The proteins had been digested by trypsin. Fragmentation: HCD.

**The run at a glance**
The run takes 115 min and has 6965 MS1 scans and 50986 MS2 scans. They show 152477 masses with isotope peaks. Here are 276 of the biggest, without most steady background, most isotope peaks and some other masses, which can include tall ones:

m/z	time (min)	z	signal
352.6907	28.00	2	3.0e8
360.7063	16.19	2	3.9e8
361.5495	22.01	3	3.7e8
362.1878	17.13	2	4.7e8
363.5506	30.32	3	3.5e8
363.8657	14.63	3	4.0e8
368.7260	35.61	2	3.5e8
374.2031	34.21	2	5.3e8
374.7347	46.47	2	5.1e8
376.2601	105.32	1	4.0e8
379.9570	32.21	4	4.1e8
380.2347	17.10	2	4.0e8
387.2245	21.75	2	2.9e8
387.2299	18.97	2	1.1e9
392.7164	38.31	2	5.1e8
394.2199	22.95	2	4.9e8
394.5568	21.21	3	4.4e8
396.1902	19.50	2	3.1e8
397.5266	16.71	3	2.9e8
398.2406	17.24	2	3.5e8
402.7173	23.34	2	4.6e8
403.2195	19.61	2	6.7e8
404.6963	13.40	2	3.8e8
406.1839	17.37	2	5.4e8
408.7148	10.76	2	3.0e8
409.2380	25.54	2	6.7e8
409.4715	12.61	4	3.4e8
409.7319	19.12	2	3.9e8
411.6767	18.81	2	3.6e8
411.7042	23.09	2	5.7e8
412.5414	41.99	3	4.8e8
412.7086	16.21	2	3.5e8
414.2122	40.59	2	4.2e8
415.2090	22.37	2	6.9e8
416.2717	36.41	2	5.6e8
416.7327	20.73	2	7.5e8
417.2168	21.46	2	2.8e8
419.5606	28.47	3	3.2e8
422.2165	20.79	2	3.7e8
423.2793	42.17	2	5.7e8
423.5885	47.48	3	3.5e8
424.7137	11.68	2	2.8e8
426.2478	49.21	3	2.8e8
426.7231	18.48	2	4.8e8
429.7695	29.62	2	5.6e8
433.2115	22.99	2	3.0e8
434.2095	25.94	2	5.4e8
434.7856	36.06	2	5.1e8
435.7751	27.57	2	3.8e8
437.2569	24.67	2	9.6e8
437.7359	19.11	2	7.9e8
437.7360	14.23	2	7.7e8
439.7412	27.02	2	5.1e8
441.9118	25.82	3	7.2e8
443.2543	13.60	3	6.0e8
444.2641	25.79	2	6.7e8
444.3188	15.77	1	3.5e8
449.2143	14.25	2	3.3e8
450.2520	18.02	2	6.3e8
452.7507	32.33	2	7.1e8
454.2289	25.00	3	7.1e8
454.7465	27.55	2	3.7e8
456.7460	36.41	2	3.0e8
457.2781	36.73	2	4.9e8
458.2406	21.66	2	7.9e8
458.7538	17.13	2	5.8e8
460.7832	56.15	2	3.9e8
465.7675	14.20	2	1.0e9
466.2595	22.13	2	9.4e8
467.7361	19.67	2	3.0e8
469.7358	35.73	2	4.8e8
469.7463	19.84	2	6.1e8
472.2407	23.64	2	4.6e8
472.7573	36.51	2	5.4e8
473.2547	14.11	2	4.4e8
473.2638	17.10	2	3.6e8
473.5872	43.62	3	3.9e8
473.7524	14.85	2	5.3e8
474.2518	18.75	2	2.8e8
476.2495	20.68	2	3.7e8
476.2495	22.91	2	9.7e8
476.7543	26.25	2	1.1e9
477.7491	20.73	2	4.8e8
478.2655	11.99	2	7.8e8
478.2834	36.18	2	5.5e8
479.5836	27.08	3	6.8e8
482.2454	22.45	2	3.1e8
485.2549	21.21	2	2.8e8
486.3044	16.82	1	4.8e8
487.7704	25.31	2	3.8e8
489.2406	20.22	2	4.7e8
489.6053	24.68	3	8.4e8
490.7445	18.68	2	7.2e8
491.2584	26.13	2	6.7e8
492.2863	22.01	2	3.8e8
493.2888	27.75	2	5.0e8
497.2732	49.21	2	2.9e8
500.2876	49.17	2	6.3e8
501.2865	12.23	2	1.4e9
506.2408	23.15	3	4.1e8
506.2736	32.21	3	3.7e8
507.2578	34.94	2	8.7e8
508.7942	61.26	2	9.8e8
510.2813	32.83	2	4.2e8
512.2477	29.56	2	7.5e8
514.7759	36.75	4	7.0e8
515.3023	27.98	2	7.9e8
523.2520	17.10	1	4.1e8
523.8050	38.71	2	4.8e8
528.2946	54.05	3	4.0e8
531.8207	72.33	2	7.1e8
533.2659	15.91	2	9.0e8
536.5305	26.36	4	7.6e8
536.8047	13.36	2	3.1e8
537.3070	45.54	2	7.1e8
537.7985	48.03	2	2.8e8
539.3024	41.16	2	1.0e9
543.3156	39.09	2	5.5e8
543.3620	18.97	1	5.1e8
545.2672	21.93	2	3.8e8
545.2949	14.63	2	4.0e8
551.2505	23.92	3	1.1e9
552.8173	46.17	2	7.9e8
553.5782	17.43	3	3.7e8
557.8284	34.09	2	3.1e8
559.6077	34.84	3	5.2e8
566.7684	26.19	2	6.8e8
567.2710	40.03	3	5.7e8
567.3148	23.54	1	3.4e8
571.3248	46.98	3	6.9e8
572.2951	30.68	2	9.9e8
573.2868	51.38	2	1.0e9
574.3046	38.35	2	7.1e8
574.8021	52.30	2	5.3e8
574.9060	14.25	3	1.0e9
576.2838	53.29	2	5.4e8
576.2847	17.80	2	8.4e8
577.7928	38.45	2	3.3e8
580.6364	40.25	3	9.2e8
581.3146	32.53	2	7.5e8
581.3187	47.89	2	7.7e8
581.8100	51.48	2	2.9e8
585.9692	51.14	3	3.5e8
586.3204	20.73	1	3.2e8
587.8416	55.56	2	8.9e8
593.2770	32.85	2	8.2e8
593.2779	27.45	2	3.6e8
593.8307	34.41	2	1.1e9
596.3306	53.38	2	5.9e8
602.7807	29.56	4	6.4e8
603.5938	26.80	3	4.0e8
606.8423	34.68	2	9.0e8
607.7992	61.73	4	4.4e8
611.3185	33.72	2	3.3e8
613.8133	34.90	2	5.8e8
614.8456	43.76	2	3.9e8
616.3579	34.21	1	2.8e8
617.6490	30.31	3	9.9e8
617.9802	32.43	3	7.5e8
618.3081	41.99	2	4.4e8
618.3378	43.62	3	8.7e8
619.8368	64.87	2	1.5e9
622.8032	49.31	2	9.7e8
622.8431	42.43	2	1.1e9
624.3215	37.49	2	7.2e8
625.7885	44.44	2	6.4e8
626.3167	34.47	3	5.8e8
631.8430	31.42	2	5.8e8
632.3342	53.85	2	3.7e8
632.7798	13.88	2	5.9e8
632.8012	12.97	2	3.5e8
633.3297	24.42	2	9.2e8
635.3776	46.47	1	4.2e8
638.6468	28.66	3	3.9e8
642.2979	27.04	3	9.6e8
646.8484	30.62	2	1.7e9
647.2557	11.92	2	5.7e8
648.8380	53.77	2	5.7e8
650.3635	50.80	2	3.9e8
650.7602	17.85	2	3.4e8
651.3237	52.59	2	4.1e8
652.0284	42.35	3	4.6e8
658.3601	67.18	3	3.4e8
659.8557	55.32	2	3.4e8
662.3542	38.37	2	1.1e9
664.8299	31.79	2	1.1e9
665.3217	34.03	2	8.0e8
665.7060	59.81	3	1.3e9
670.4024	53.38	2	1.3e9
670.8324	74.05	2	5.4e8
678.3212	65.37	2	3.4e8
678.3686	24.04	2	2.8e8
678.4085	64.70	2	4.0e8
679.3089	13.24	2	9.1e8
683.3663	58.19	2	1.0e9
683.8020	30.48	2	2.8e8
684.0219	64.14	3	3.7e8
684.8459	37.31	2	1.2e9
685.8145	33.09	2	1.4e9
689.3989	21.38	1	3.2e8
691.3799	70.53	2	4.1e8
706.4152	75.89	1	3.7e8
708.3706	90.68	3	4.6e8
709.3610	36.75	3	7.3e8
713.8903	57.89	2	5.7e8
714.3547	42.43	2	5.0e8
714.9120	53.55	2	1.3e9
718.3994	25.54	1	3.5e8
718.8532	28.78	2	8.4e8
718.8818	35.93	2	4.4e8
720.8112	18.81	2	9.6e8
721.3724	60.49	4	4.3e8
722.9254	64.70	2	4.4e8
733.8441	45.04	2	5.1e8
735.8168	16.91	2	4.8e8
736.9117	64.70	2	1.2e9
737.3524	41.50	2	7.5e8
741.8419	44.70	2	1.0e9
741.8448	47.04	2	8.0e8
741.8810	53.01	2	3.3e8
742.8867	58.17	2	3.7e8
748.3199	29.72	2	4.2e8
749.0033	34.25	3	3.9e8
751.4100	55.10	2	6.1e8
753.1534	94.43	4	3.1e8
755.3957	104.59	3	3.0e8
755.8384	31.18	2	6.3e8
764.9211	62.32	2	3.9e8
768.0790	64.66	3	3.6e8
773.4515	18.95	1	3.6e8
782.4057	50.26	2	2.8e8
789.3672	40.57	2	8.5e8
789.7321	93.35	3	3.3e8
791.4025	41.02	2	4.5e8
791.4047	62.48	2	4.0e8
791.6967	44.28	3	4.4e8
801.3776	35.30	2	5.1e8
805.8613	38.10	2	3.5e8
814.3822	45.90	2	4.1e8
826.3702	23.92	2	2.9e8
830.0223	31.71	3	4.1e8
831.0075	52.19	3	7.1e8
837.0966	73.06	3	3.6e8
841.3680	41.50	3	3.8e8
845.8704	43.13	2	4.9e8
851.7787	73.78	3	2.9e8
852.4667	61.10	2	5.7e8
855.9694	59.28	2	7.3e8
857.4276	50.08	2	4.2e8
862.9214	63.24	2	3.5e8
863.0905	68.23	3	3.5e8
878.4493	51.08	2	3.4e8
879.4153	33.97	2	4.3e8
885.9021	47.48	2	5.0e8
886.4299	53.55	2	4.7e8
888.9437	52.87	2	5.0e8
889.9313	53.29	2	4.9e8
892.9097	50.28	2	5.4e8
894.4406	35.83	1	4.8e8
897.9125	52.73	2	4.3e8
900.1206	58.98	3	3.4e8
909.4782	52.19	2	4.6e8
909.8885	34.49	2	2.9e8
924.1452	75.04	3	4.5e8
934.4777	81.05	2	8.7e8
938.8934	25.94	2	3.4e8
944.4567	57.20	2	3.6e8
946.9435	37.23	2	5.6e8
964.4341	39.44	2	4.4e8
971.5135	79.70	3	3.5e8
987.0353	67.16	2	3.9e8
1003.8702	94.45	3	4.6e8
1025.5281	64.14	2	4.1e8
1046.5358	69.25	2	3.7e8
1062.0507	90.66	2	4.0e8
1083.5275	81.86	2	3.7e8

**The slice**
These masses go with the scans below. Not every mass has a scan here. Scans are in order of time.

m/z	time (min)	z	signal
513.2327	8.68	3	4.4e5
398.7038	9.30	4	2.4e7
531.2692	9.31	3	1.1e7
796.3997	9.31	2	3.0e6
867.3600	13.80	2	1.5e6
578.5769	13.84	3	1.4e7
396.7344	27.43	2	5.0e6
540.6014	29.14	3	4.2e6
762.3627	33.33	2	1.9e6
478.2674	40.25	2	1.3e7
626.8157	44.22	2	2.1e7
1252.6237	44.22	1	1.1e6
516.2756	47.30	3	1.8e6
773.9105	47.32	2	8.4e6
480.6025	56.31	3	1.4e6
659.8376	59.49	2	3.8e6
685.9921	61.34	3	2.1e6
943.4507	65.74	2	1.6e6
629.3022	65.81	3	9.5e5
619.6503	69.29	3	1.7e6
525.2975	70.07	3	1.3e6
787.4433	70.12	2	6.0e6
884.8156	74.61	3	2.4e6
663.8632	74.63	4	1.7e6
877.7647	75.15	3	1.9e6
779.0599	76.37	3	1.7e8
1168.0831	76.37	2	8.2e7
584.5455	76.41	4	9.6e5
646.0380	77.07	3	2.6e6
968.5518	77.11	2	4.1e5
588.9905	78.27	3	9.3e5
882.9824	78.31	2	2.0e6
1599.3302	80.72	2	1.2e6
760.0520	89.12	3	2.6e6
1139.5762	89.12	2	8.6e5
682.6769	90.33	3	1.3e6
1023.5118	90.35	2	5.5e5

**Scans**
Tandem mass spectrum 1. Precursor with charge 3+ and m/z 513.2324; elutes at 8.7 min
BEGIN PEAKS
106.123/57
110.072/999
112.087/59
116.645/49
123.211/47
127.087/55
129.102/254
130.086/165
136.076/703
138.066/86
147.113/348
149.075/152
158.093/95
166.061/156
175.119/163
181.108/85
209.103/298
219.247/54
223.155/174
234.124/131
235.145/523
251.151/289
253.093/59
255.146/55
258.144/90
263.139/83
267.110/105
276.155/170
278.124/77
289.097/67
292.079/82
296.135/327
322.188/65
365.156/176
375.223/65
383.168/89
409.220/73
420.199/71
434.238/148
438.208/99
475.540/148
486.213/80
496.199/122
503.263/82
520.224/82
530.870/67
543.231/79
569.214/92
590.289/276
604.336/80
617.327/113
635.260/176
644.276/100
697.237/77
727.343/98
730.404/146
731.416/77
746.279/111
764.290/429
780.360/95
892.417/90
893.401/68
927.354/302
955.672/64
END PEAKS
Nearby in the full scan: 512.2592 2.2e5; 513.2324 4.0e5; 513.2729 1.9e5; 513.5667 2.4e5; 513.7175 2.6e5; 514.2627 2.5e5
Peptide matches:
#1 LHAMNDEHSEQAR | 0.99
Labelled peaks:
y1 175.12
y4 503.26
y5 590.29
y6 727.34
y8^2 486.21
y9^2 543.23
y11^2 644.28
y12^3 475.54
b2 251.15
b3 322.19
y1-17 158.09
a2 223.16
imm(H) 110.07
imm(R-17) 112.09

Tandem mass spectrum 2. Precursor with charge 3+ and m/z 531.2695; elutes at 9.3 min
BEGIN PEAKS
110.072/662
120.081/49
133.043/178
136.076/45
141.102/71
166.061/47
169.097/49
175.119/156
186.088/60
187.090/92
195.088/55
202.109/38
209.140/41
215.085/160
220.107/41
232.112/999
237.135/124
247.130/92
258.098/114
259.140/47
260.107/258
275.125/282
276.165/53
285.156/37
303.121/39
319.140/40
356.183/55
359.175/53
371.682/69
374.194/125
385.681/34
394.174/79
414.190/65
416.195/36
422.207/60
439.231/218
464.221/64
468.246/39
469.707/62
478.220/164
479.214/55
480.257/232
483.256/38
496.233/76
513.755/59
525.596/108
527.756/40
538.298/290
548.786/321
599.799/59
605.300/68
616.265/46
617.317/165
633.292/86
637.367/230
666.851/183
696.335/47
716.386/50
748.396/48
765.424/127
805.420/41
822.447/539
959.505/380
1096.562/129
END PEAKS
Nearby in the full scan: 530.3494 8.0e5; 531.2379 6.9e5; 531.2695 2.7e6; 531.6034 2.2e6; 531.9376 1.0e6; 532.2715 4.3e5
Peptide matches:
#1 C(cam)VVHHHGQVVYTR | 0.99
Labelled peaks:
y1 175.12
y2 276.17
y3 439.23
y4 538.30
y5 637.37
y6 765.42
y7 822.45
y8 959.51
y8^2 480.26
y9 1096.56
y9^2 548.79
y10^2 617.32
y11^2 666.85
y12^2 716.39
b2 260.11
b3 359.18
b4 496.23
b5 633.29
b6^2 385.68
b7^2 414.19
b8^2 478.22
b9^2 527.76
y2-17 259.14
y3-17 422.21
y6-17 748.40
y7-17 805.42
b8-17^2 469.71
a1 133.04
a2 232.11
a5 605.30
p-17^3 525.60
int GQ 186.09
int HG 195.09
int VH-28 209.14
int VH 237.14
int HH-28 247.13
int HH 275.13
int GQV 285.16
int VHH 374.19
imm(H) 110.07
imm(Y) 136.08

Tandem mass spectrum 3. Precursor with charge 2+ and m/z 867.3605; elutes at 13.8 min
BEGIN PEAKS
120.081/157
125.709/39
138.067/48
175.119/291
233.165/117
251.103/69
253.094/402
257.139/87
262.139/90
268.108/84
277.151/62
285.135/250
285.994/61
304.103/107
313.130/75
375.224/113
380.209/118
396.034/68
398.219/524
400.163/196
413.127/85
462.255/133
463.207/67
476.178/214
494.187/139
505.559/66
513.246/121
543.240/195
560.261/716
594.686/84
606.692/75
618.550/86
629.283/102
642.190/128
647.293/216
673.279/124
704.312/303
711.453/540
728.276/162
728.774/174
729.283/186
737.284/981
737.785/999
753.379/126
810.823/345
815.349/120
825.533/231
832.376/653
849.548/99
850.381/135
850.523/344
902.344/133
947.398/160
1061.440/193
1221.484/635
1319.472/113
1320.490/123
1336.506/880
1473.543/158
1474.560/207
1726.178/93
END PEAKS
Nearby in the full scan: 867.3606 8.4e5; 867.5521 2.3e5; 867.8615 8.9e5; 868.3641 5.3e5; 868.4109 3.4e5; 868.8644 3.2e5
Peptide matches:
#1 IFHDC(cam)NDQGSPC(cam)QR | 0.99
Labelled peaks:
y1 175.12
y3 463.21
y4 560.26
y5 647.29
y6 704.31
y7 832.38
y8 947.40
y9 1061.44
y10 1221.48
y11 1336.51
y12 1473.54
y12^2 737.28
y13^2 810.82
b3 398.22
b4 513.25
b5 673.28
b7 902.34
y4-17 543.24
y5-18 629.28
y7-17 815.35
y11-17 1319.47
y12-18^2 728.28
y12-17^2 728.77
b3-18 380.21
a2 233.17
int HD 253.09
int FH-28 257.14
int FH 285.14
int FHD 400.16
int HDC(cam) 413.13
imm(F) 120.08
y12-17^2+i 729.28
y12^2+i 737.79

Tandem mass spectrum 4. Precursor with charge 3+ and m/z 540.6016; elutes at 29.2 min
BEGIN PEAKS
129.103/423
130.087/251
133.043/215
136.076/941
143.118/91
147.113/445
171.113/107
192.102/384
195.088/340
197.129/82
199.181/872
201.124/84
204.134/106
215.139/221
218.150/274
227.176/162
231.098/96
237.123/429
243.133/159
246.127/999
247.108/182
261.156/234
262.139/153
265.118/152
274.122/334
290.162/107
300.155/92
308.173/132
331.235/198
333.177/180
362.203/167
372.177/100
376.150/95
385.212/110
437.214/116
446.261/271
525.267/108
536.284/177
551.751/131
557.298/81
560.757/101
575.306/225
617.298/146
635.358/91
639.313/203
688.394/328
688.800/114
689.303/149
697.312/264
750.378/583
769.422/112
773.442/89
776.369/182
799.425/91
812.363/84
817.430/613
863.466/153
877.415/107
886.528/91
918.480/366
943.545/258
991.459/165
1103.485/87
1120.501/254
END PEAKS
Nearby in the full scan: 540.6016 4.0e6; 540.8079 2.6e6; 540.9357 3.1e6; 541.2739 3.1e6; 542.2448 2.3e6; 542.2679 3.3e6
Peptide matches:
#1 LIC(cam)IENTHNYTGGK | 0.99
Labelled peaks:
y1 147.11
y2 204.13
y3 261.16
y4 362.20
y5 525.27
y6 639.31
y7 776.37
y8 877.42
y9 991.46
y10 1120.50
y10^2 560.76
y11^2 617.30
y12^2 697.31
b2 227.18
y1-18 129.10
y1-17 130.09
y10-17 1103.49
y10-18^2 551.75
y12-17^2 688.80
a2 199.18
imm(C(cam)) 133.04
imm(Y) 136.08
y12-17^2+i 689.30
Likely interfering peptide: HGIEVVDIAK, charge 2, m/z 540.81; its peaks: b2 195.09, y2 218.15, b3 308.17, y3 331.24, b4 437.21, y4 446.26, b5 536.28, b7 750.38, y7 773.44, b8 863.47, y8 886.53, y9 943.55

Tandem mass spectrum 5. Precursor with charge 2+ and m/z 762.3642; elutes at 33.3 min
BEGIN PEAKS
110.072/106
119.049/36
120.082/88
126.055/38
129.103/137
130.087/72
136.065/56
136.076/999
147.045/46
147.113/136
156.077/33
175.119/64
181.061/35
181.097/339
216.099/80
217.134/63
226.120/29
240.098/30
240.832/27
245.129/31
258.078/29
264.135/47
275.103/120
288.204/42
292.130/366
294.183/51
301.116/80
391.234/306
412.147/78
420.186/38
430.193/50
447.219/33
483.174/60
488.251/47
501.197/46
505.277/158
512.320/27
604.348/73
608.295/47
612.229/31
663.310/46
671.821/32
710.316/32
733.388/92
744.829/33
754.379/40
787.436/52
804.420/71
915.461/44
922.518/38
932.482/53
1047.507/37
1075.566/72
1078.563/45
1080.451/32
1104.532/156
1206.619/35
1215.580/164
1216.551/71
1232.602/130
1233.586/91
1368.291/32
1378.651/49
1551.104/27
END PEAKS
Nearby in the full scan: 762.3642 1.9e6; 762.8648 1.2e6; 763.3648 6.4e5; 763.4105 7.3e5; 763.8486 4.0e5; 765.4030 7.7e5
Peptide matches:
#1 YQQGDQAEVNPFK | 0.99
Labelled peaks:
y1 147.11
y2 294.18
y3 391.23
y4 505.28
y5 604.35
y6 733.39
y7 804.42
y8 932.48
y9 1047.51
y10 1104.53
y11 1232.60
b2 292.13
b3 420.19
y1-18 129.10
y1-17 130.09
y4-17 488.25
y8-17 915.46
y11-17 1215.58
y12-18^2 671.82
b2-17 275.10
a2 264.14
int PF-28 217.13
int PF 245.13
int QGD 301.12
imm(F) 120.08
imm(Y) 136.08

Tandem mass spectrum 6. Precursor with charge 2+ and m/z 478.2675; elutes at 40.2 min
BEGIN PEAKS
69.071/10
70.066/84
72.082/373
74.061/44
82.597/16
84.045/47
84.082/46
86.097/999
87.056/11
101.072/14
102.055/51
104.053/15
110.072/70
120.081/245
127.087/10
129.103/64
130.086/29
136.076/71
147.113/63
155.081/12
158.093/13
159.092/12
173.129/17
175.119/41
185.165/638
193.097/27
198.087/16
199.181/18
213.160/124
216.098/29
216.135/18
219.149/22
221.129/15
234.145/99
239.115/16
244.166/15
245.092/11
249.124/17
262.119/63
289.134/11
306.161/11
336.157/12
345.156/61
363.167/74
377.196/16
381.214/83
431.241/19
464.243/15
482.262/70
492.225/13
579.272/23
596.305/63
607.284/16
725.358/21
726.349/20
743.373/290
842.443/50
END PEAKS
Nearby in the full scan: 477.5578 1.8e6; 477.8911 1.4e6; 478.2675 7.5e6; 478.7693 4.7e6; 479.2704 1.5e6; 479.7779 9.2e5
Peptide matches:
#1 LVFNTFSK | 0.99
Labelled peaks:
y1 147.11
y2 234.15
y3 381.21
y4 482.26
y5 596.31
y6 743.37
y7 842.44
b2 213.16
y1-18 129.10
y1-17 130.09
y2-18 216.14
y5-17 579.27
y6-18 725.36
y6-17 726.35
a2 185.17
int NT-18 198.09
int NT 216.10
int TF-28 221.13
int TF 249.12
int FN 262.12
int TFS 336.16
int FNT-18 345.16
int FNT 363.17
imm(V) 72.08
imm(T) 74.06
imm(K-17) 84.08
imm(L/I) 86.10
imm(N) 87.06
imm(F) 120.08

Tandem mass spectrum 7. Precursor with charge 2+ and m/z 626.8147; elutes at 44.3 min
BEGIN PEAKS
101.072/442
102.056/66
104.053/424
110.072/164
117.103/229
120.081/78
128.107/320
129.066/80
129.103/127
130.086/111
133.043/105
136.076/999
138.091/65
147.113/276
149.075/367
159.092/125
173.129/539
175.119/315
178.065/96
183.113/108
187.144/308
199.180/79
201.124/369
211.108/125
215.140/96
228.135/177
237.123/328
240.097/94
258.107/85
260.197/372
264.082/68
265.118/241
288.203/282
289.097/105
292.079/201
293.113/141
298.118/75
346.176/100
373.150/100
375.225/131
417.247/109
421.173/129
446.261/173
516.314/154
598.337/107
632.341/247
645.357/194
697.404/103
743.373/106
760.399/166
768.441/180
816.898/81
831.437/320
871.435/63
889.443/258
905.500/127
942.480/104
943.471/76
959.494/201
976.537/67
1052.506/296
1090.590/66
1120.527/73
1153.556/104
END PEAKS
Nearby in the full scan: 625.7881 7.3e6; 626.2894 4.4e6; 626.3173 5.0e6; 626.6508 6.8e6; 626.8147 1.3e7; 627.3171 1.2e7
Peptide matches:
#1 VTYEQWADIK | 0.99
Labelled peaks:
y1 147.11
y2 260.20
y3 375.23
y4 446.26
y5 632.34
y6 760.40
y7 889.44
y8 1052.51
y9 1153.56
b2 201.12
y1-18 129.10
y1-17 130.09
y6-17 743.37
y7-18 871.44
b2-18 183.11
b3-18 346.18
a2 173.13
int WAD 373.15
int YEQ 421.17
imm(Q) 101.07
imm(E) 102.06
imm(Y) 136.08
imm(W) 159.09

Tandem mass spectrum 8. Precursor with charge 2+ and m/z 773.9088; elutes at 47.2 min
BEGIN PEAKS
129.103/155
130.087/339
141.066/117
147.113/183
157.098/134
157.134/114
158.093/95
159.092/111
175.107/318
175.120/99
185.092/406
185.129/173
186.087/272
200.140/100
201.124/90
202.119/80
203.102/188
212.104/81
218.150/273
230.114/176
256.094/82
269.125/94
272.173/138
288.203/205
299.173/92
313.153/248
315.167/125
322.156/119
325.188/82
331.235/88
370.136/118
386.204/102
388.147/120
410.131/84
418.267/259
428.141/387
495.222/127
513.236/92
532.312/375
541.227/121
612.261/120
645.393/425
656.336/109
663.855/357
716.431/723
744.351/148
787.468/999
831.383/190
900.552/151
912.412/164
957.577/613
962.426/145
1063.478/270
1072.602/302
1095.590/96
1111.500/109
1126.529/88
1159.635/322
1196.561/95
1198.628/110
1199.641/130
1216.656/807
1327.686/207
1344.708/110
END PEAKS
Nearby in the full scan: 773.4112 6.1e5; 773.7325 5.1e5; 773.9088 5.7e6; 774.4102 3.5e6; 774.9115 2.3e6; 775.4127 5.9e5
Peptide matches:
#1 TTQGSDGLAALNSLAK | 0.99
Labelled peaks:
y1 147.11
y2 218.15
y3 331.24
y4 418.27
y5 532.31
y6 645.39
y7 716.43
y8 787.47
y9 900.55
y10 957.58
y11 1072.60
y12 1159.64
y13 1216.66
y14 1344.71
b2 203.10
b9 831.38
y1-18 129.10
y1-17 130.09
y2-18 200.14
y2-17 201.12
y14-17 1327.69
y14-18^2 663.86
b2-18 185.09
b3-18 313.15
a2 175.11
int LA-28 157.13
int QG-28 158.09
int LA 185.13
int QG 186.09
int TQ-28 202.12
int TQ-18 212.10
int TQ 230.11
int ALN 299.17
int LNS 315.17
int ALNS 386.20
int QGSD 388.15

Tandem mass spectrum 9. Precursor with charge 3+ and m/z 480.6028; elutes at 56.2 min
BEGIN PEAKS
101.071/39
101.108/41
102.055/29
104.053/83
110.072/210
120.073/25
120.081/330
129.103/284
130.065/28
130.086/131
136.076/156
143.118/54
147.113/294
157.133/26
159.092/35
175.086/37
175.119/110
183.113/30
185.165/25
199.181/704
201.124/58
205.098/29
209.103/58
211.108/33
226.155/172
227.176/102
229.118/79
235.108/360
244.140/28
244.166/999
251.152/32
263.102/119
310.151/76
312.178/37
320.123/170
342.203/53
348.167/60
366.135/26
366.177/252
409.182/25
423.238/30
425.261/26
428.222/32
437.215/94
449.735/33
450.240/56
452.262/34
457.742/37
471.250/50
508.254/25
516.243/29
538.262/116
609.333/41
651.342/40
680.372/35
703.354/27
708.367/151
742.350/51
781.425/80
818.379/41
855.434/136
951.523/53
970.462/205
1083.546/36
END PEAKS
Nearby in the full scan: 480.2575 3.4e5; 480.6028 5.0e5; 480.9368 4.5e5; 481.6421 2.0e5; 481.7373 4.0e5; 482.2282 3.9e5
Peptide matches:
#1 LIDFGLTAHLDPK | 0.99
Labelled peaks:
y1 147.11
y2 244.17
y5 609.33
y6 680.37
y7 781.43
y9 951.52
b2 227.18
b3 342.20
y1-18 129.10
y1-17 130.09
y2-18 226.16
a2 199.18
int ID-28 201.12
int FG 205.10
int AH 209.10
int ID 229.12
int DF-28 235.11
int HL 251.15
int DF 263.10
int TAH 310.15
int DFG 320.12
int HLD 366.18
int LTAH 423.24
int AHLD 437.22
imm(K) 101.11
imm(H) 110.07
imm(F) 120.08

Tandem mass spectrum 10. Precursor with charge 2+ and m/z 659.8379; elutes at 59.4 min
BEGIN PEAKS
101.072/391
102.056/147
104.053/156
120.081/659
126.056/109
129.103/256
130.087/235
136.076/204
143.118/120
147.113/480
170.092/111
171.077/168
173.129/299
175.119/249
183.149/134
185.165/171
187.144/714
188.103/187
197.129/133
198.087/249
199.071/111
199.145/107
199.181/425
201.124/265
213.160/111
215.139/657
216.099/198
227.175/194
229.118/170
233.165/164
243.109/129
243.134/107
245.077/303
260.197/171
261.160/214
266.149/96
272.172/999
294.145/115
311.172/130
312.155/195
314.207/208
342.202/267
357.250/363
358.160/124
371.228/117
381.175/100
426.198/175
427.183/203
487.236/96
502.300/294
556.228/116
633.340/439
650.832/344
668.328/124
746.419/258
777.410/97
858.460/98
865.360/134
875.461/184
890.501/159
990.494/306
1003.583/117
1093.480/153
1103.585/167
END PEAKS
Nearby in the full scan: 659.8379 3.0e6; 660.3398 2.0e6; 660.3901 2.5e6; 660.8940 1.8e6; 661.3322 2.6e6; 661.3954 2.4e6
Peptide matches:
#1 QSLDELMNQLK | 0.99
Labelled peaks:
y1 147.11
y2 260.20
y4 502.30
y5 633.34
y6 746.42
y7 875.46
y8 990.49
y9 1103.59
b2 216.10
y1-18 129.10
y1-17 130.09
y3-17 371.23
y8-17^2 487.24
b2-18 198.09
b2-17 199.07
b3-18 311.17
b3-17 312.16
b4-18 426.20
b4-17 427.18
b5-17 556.23
b6-18 668.33
a1 101.07
a2 188.10
p-18^2 650.83
int LDE 358.16
imm(E) 102.06
imm(M) 104.05
Likely interfering peptide: TLVLLEYQPIK, charge 2, m/z 658.90; its peaks: b2 215.14, b3 314.21, y3 357.25, y7 890.50, y8 1003.58

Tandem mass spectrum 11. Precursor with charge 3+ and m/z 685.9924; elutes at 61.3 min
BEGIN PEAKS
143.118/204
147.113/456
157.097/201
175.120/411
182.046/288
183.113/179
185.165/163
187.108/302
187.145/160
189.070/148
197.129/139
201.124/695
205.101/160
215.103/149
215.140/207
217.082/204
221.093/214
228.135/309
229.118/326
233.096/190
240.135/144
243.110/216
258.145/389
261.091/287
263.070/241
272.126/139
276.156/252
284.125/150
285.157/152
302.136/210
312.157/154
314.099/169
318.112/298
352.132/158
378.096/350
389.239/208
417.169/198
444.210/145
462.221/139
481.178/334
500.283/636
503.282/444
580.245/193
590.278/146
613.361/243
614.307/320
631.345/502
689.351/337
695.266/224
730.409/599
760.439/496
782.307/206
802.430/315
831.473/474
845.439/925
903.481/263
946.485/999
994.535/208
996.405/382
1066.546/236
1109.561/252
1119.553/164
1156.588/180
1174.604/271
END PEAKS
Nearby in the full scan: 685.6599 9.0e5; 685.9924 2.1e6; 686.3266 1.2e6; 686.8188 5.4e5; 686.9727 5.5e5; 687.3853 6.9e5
Peptide matches:
#1 YGMEVDSVDLTDVQNLEK isolated at M+1 | 0.99
Labelled peaks:
y1 147.11
y2 276.16
y3 389.24
y4 503.28
y5 631.35
y6 730.41
y7 845.44
y8 946.49
y10 1174.60
b2 221.09
b3 352.13
b4 481.18
b5 580.25
b6 695.27
b7 782.31
b9 996.41
y2-18 258.15
y5-17 614.31
y10-18 1156.59
int VDS-18 284.13
int VDS 302.14
int GME 318.11
int TDVQ 444.21

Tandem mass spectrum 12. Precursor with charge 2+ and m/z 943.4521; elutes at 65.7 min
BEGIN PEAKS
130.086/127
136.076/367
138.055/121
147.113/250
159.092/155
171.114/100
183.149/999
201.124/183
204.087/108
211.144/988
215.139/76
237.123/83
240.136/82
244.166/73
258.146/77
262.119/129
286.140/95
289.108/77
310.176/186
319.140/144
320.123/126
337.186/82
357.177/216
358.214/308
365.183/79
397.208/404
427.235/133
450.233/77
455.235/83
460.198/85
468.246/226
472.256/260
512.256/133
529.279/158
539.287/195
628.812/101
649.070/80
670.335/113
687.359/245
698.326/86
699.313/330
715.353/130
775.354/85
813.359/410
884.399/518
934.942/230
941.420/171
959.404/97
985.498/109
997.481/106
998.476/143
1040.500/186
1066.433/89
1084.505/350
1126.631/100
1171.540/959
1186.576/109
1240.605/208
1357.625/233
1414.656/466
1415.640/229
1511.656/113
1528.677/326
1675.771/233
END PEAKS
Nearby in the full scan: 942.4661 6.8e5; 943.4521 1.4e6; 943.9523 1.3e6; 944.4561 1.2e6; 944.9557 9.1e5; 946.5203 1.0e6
Peptide matches:
#1 PLFNGWSSLANC(cam)AASYK | 0.99
Labelled peaks:
y1 147.11
y2 310.18
y3 397.21
y4 468.25
y5 539.29
y6 699.31
y7 813.36
y8 884.40
y9 997.48
y10 1084.51
y11 1171.54
y12 1357.63
y13 1414.66
y14 1528.68
y15 1675.77
b2 211.14
b3 358.21
b4 472.26
b5 529.28
b6 715.35
y1-17 130.09
y4-18 450.23
y14-17 1511.66
b4-17 455.24
b5-17 512.26
b6-17 698.33
a2 183.15
a6 687.36
p-17^2 934.94
int SL 201.12
int FN 262.12
int FNG 319.14
imm(Y) 136.08
imm(W) 159.09

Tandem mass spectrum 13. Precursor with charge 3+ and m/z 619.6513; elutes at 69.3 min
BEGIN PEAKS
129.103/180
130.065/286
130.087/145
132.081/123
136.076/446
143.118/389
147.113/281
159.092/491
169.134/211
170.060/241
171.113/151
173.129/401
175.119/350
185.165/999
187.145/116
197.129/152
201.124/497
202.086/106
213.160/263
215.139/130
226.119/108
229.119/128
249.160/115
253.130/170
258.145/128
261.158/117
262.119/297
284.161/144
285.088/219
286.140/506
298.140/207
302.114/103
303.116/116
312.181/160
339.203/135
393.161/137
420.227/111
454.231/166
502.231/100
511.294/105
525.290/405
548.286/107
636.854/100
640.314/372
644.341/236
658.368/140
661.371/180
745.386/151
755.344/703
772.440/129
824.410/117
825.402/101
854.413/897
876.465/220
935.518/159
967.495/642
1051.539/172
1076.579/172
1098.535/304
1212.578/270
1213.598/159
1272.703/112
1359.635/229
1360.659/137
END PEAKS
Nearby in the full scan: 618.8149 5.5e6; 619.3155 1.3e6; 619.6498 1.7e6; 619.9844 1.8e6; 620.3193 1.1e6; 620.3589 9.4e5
Peptide matches:
#1 IVDGIFNMLVDDNVHR | 0.99
Labelled peaks:
y1 175.12
y2 312.18
y4 525.29
y5 640.31
y6 755.34
y7 854.41
y8 967.50
y9 1098.54
y10 1212.58
y11 1359.64
b2 213.16
a2 185.17
int DGI 286.14
int FNM 393.16

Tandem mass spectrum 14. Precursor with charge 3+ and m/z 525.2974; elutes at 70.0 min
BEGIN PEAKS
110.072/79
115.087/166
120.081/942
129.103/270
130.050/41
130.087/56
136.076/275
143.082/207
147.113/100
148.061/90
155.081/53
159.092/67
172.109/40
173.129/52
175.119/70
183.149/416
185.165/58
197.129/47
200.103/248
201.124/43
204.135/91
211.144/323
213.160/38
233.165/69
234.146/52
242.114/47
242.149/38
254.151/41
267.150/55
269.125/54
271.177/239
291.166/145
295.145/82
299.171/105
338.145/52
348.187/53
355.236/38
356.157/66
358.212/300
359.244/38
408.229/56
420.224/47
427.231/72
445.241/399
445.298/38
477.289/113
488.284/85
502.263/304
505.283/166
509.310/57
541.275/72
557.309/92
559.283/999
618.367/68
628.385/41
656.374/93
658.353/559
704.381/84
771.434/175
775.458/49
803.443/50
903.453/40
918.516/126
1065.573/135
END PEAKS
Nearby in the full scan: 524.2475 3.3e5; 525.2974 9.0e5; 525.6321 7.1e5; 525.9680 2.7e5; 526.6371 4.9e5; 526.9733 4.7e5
Peptide matches:
#1 AAGVPIFFIVGGPGSGK | 0.99
Labelled peaks:
y1 147.11
y2 204.14
y3 291.17
y4 348.19
y5 445.24
y6 502.26
y7 559.28
y8 658.35
y9 771.43
y10 918.52
y11 1065.57
b2 143.08
b3 200.10
b4 299.17
b6 509.31
b7 656.37
b8 803.44
y1-18 129.10
y1-17 130.09
y5-18 427.23
y7-18 541.28
a2 115.09
a3 172.11
a4 271.18
a7 628.39
int GP 155.08
int PI-28 183.15
int IV-28 185.17
int VP 197.13
int PI 211.14
int IV 213.16
int PGS 242.11
int GVP 254.15
int FF-28 267.15
int GGPG 269.13
int FF 295.15
int PIF 358.21
int IFF 408.23
int PIFF 505.28
int PIFFI 618.37
imm(F) 120.08

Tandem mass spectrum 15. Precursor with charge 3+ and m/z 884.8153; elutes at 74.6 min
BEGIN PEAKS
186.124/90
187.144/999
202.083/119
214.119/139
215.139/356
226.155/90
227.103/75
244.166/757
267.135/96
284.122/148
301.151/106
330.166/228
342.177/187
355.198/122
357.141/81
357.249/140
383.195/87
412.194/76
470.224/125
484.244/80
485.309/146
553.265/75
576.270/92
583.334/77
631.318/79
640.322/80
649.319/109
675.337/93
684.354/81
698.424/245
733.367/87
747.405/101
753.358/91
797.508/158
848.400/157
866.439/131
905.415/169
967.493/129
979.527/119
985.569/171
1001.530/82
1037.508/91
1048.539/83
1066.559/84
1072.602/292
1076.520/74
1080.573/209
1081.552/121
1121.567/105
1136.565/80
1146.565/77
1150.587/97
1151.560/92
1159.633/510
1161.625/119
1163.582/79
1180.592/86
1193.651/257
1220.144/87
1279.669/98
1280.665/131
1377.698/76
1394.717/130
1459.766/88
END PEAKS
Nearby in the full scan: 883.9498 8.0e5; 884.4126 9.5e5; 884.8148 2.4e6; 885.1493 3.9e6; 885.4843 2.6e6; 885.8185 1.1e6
Peptide matches:
#1 TLDSATIQHLLSNVSSTSVNVQIPK | 0.99
Labelled peaks:
y2 244.17
y3 357.25
y4 485.31
y6 698.42
y9 985.57
y10 1072.60
y11 1159.63
y14 1459.77
b2 215.14
b3 330.17
b9 967.49
b9^2 484.24
b10 1080.57
b11 1193.65
b12 1280.67
b13 1394.72
b14^2 747.41
y2-18 226.16
b5-18 470.22
b7-18 684.35
b13-17 1377.70
a2 187.14
int NV-28 186.12
int SN 202.08
int NV 214.12
int SNV 301.15
int NVQ 342.18

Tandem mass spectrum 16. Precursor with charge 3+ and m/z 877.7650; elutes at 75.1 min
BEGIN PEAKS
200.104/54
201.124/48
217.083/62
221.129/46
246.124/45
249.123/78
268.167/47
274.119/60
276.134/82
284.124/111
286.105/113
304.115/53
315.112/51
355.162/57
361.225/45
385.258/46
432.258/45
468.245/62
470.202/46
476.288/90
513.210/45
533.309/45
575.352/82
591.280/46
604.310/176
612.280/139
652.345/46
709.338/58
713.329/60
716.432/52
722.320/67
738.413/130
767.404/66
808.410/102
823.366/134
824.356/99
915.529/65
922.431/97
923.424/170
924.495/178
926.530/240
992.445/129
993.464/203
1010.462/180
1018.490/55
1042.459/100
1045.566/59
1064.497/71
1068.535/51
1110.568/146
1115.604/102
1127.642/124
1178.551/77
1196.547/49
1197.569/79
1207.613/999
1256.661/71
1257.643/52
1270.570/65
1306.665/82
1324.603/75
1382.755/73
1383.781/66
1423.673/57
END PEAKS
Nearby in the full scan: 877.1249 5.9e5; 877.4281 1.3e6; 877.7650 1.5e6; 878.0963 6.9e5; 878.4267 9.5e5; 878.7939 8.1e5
Peptide matches:
#1 VPGC(cam)PTPVDSWQVPGEWYVSTLR isolated at M+1 | 0.98
Labelled peaks:
y4 476.29
y5 575.35
y6 738.41
y7 924.50
y9 1110.57
y10 1207.61
y10^2 604.31
y11 1306.67
b6 612.28
b7 709.34
b8 808.41
b9 923.42
b10 1010.46
b11 1196.55
b12 1324.60
b13 1423.67
b10-18 992.45
b11-18 1178.55
int SW-28 246.12
int SW 274.12
int PGE 284.12
int PGC(cam) 315.11
int PGEW 470.20
int PGC(cam)PT 513.21
int PVDSWQ 713.33

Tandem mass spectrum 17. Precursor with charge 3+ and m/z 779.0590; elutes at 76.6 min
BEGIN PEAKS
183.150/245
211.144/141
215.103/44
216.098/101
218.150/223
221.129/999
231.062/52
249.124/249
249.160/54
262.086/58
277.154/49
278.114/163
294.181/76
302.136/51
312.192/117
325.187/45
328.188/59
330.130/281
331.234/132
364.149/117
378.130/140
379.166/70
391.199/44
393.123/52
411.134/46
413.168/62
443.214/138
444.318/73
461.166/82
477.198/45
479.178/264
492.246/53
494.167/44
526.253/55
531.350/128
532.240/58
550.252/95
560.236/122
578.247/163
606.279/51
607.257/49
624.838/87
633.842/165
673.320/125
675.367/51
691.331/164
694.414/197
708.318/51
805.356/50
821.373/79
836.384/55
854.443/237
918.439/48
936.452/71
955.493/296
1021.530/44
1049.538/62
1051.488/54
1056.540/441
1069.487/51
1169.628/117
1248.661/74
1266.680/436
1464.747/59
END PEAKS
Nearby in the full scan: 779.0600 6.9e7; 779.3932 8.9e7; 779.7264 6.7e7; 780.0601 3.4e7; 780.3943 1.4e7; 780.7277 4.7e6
Peptide matches:
#1 TFDDVLYNTPLTTC(cam)YSLIAK | 0.99
Labelled peaks:
y2 218.15
y3 331.23
y4 444.32
y5 531.35
y6 694.41
y7 854.44
y8 955.49
y9 1056.54
y10 1169.63
y11 1266.68
y11^2 633.84
b2 249.12
b3 364.15
b4 479.18
b5 578.25
b6 691.33
b9 1069.49
y11-18 1248.66
y11-18^2 624.84
y12-18^2 675.37
y13-17 1464.75
b4-18 461.17
b5-18 560.24
b6-18 673.32
b7-18 836.38
a2 221.13
a5 550.25
int PL-28 183.15
int PL 211.14
int DV 215.10
int NT 216.10
int DD 231.06
int LY-28 249.16
int TC(cam) 262.09
int LY 277.15
int YN 278.11
int TPL-18 294.18
int TPL 312.19
int DVL 328.19
int DDV 330.13
int FDD 378.13
int LYN 391.20
int C(cam)YS-18 393.12
int C(cam)YS 411.13
int DDVL 443.21
int FDDV 477.20
int LYNT 492.25

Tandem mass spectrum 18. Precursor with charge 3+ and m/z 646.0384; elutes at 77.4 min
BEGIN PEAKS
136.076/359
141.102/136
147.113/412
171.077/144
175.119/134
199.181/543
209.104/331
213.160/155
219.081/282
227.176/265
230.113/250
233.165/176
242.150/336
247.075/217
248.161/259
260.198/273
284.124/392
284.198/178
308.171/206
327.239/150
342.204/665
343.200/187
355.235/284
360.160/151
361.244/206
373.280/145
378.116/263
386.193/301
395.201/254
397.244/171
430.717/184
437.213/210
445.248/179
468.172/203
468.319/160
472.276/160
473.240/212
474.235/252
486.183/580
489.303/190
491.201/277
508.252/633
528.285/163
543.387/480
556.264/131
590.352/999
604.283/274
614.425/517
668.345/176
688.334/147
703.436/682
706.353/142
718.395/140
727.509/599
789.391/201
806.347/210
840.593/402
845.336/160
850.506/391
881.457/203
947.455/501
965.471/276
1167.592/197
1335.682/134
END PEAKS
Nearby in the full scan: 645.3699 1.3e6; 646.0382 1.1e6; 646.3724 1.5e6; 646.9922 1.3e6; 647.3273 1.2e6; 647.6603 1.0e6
Peptide matches:
#1 AHVEAPTTASMLLAGLLLK | 0.99
Labelled peaks:
y1 147.11
y2 260.20
y3 373.28
y5 543.39
y6 614.43
y7 727.51
y8 840.59
b2 209.10
b3 308.17
b4 437.21
b5 508.25
b7 706.35
b10 965.47
b8-18 789.39
b8-18^2 395.20
b9-18^2 430.72
b10-18 947.46
b10-18^2 474.24
int LAG 242.15
int GLL 284.20
int LLAG 355.24
int SMLL 445.25
Likely interfering peptide: LIDMMPADSDFITQLTK, charge 3, m/z 646.99; its peaks: b2 227.18, y2 248.16, b3 342.20, y3 361.24, y4 489.30, y5 590.35, b5 604.28, y6 703.44, y7 850.51, y10 1167.59, y12 1335.68

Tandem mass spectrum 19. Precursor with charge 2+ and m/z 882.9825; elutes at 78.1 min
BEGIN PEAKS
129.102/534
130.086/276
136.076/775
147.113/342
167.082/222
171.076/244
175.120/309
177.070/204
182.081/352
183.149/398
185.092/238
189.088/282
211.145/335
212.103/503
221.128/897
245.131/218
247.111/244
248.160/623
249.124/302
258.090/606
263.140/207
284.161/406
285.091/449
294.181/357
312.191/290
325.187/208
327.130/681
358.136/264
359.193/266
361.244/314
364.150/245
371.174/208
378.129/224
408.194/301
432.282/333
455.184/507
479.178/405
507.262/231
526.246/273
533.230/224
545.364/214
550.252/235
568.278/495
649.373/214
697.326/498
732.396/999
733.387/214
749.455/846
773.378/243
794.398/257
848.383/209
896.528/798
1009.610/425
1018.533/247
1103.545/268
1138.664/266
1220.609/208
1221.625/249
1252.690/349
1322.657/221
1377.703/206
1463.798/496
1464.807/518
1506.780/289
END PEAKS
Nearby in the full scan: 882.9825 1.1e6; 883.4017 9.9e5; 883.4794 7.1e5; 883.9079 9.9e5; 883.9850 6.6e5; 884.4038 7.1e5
Peptide matches:
#1 TSLPNDQLFGFLAITK | 0.99
Labelled peaks:
y1 147.11
y2 248.16
y3 361.24
y4 432.28
y5 545.36
y7 749.46
y8 896.53
y9 1009.61
y11 1252.69
y13 1463.80
y13^2 732.40
b2 189.09
b11 1220.61
y1-18 129.10
y1-17 130.09
b2-18 171.08
b3-18 284.16
int LPN 325.19
int PND 327.13
int NDQ 358.14
y13+i 1464.81

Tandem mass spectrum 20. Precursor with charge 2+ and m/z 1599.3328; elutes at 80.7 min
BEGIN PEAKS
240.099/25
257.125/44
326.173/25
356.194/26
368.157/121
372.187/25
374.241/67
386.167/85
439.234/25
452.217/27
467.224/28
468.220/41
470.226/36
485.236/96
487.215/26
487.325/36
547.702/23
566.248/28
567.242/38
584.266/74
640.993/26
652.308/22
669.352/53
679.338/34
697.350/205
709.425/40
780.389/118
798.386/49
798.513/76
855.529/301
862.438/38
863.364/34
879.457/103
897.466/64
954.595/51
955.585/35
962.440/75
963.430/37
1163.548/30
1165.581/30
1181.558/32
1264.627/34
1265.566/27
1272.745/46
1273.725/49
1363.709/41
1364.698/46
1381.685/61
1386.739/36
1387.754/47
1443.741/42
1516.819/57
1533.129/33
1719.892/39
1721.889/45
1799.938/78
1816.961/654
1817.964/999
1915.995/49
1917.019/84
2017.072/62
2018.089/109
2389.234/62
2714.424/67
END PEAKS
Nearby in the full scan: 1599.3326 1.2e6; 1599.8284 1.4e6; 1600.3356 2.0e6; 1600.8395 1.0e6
Peptide matches:
#1 EGAQVPLDGSNITVPGFENGNFVGPTILAGVK | 0.90
Labelled peaks:
y4 374.24
y5 487.33
y8 798.51
y9 855.53
y10 954.60
y13 1272.75
y17 1719.89
y18 1816.96
y19 1916.00
y20 2017.07
b4 386.17
b5 485.24
b12 1181.56
b14 1381.69
y18-17 1799.94
b3-18 240.10
b4-18 368.16
b5-18 467.22
b12-18 1163.55
b13-18 1264.63
b14-18 1363.71
int GAQ 257.13
int PLD 326.17
int GAQV 356.19
int GSNI 372.19
int PLDGS 470.23
int PLDGSN 584.27
y18+i 1817.96
y20+i 2018.09

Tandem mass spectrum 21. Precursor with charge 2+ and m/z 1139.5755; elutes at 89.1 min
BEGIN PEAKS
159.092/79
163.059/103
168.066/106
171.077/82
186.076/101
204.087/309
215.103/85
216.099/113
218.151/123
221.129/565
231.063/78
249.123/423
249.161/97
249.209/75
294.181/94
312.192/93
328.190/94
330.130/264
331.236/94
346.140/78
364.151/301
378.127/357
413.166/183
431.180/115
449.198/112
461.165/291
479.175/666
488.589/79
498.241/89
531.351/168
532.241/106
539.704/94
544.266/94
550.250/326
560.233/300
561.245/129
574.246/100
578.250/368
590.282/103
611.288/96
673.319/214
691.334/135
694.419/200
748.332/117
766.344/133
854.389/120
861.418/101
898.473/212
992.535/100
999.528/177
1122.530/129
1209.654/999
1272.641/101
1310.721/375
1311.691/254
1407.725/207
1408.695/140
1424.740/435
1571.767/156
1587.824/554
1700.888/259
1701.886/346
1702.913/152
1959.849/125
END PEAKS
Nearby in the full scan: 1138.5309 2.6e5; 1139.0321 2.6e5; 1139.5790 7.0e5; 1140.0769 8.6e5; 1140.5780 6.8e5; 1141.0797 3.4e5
Relative to scan 17, the neutral mass is about 57.02 Da lighter. The peaks in common include that scan's b3, b4, b5, b6, y2, y3, y5 and y6. Moved by the same mass: scan 17's y8 to 898.47, y9 to 999.53, y11 to 1209.65.
Peptide matches:
#1 TFDDVLYNTPLTTCYSLIAK | 0.99
Labelled peaks:
y2 218.15
y3 331.24
y5 531.35
y6 694.42
y8 898.47
y9 999.53
y11 1209.65
y12 1310.72
y13 1424.74
y14 1587.82
y15 1700.89
b2 249.12
b3 364.15
b4 479.18
b5 578.25
b6 691.33
b7 854.39
y13-17 1407.73
b3-18 346.14
b4-18 461.17
b5-18 560.23
b6-18 673.32
a2 221.13
a5 550.25
int DV 215.10
int NT 216.10
int DD 231.06
int TPL-18 294.18
int TPL 312.19
int DVL 328.19
int DDV 330.13
y15+i 1701.89

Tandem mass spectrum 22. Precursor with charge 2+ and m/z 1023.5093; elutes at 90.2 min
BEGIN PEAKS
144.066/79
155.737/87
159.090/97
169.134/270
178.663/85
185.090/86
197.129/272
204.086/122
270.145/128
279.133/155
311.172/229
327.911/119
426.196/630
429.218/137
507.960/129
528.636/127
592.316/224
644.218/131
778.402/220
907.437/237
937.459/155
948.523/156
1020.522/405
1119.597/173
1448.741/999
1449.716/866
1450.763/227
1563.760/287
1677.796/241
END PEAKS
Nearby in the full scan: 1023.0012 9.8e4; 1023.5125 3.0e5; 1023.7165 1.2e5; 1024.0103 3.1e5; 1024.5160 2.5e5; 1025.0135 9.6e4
Peptide matches:
#1 ATPVNDPTMVIEWFVNGR | 0.99
Labelled peaks:
y5 592.32
y6 778.40
y7 907.44
y8 1020.52
y9 1119.60
y12 1448.74
y13 1563.76
y14 1677.80
y16^2 937.46
b3 270.15
int PV-28 169.13
int PV 197.13
int PVN 311.17
int PVND 426.20
int PTMV 429.22
imm(W) 159.09

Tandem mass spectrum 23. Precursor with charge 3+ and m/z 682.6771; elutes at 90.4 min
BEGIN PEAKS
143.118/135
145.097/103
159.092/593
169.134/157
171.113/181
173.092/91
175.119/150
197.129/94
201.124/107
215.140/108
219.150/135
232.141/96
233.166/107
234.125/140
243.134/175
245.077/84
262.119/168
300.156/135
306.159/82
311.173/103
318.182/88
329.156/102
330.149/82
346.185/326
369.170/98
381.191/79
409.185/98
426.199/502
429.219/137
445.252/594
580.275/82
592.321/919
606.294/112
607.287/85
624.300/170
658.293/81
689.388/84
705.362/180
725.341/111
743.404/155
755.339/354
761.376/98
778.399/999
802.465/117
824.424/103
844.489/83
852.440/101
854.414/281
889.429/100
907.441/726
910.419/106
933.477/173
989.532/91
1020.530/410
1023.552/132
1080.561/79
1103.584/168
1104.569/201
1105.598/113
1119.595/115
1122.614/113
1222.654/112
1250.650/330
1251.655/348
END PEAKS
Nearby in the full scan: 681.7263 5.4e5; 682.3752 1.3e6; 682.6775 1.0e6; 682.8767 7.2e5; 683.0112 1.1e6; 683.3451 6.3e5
The same neutral mass as scan 22, in a different charge state and at about the same time. Shared peaks include that scan's y5, y6, y7, y8 and y9.
Peptide matches:
#1 ATPVNDPTMVIEWFVNGR | 0.99
Labelled peaks:
y1 175.12
y2 232.14
y3 346.19
y4 445.25
y5 592.32
y6 778.40
y7 907.44
y8 1020.53
y9 1119.60
y10 1250.65
b2 173.09
y3-17 329.16
y6-17 761.38
y6-17^2 381.19
y7-18 889.43
b6-18 580.28
a2 145.10
int PV-28 169.13
int PV 197.13
int IE-28 215.14
int IE 243.13
int PVN 311.17
int PTM 330.15
int PVND 426.20
int PTMV 429.22
int PVNDPT 624.30
imm(W) 159.09
y10+i 1251.66

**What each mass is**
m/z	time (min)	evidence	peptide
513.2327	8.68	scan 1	LHAMNDEHSEQAR
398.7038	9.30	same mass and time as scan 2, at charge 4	C(cam)VVHHHGQVVYTR
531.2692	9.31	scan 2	C(cam)VVHHHGQVVYTR
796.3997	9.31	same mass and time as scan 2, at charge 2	C(cam)VVHHHGQVVYTR
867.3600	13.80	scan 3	IFHDC(cam)NDQGSPC(cam)QR
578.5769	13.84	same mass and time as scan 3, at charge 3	IFHDC(cam)NDQGSPC(cam)QR
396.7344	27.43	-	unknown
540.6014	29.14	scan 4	LIC(cam)IENTHNYTGGK
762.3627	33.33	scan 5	YQQGDQAEVNPFK
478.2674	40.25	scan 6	LVFNTFSK
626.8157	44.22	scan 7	VTYEQWADIK
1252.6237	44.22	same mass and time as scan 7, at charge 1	VTYEQWADIK
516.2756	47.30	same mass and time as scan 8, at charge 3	TTQGSDGLAALNSLAK
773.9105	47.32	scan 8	TTQGSDGLAALNSLAK
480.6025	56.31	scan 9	LIDFGLTAHLDPK
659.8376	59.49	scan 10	QSLDELMNQLK
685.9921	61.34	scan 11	YGMEVDSVDLTDVQNLEK isolated at M+1
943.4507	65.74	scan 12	PLFNGWSSLANC(cam)AASYK
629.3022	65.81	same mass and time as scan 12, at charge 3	PLFNGWSSLANC(cam)AASYK
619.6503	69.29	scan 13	IVDGIFNMLVDDNVHR
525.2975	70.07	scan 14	AAGVPIFFIVGGPGSGK
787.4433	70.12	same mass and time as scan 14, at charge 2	AAGVPIFFIVGGPGSGK
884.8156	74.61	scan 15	TLDSATIQHLLSNVSSTSVNVQIPK
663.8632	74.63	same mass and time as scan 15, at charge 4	TLDSATIQHLLSNVSSTSVNVQIPK
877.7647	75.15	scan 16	VPGC(cam)PTPVDSWQVPGEWYVSTLR isolated at M+1
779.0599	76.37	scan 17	TFDDVLYNTPLTTC(cam)YSLIAK
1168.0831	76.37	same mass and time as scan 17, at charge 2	TFDDVLYNTPLTTC(cam)YSLIAK
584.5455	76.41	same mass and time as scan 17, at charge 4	TFDDVLYNTPLTTC(cam)YSLIAK
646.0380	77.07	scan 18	AHVEAPTTASMLLAGLLLK
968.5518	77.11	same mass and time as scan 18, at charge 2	AHVEAPTTASMLLAGLLLK
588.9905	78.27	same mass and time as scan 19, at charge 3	TSLPNDQLFGFLAITK
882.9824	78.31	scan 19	TSLPNDQLFGFLAITK
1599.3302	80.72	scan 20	EGAQVPLDGSNITVPGFENGNFVGPTILAGVK
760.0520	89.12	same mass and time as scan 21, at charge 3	TFDDVLYNTPLTTCYSLIAK
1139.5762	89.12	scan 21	TFDDVLYNTPLTTCYSLIAK
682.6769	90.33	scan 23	ATPVNDPTMVIEWFVNGR
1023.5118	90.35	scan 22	ATPVNDPTMVIEWFVNGR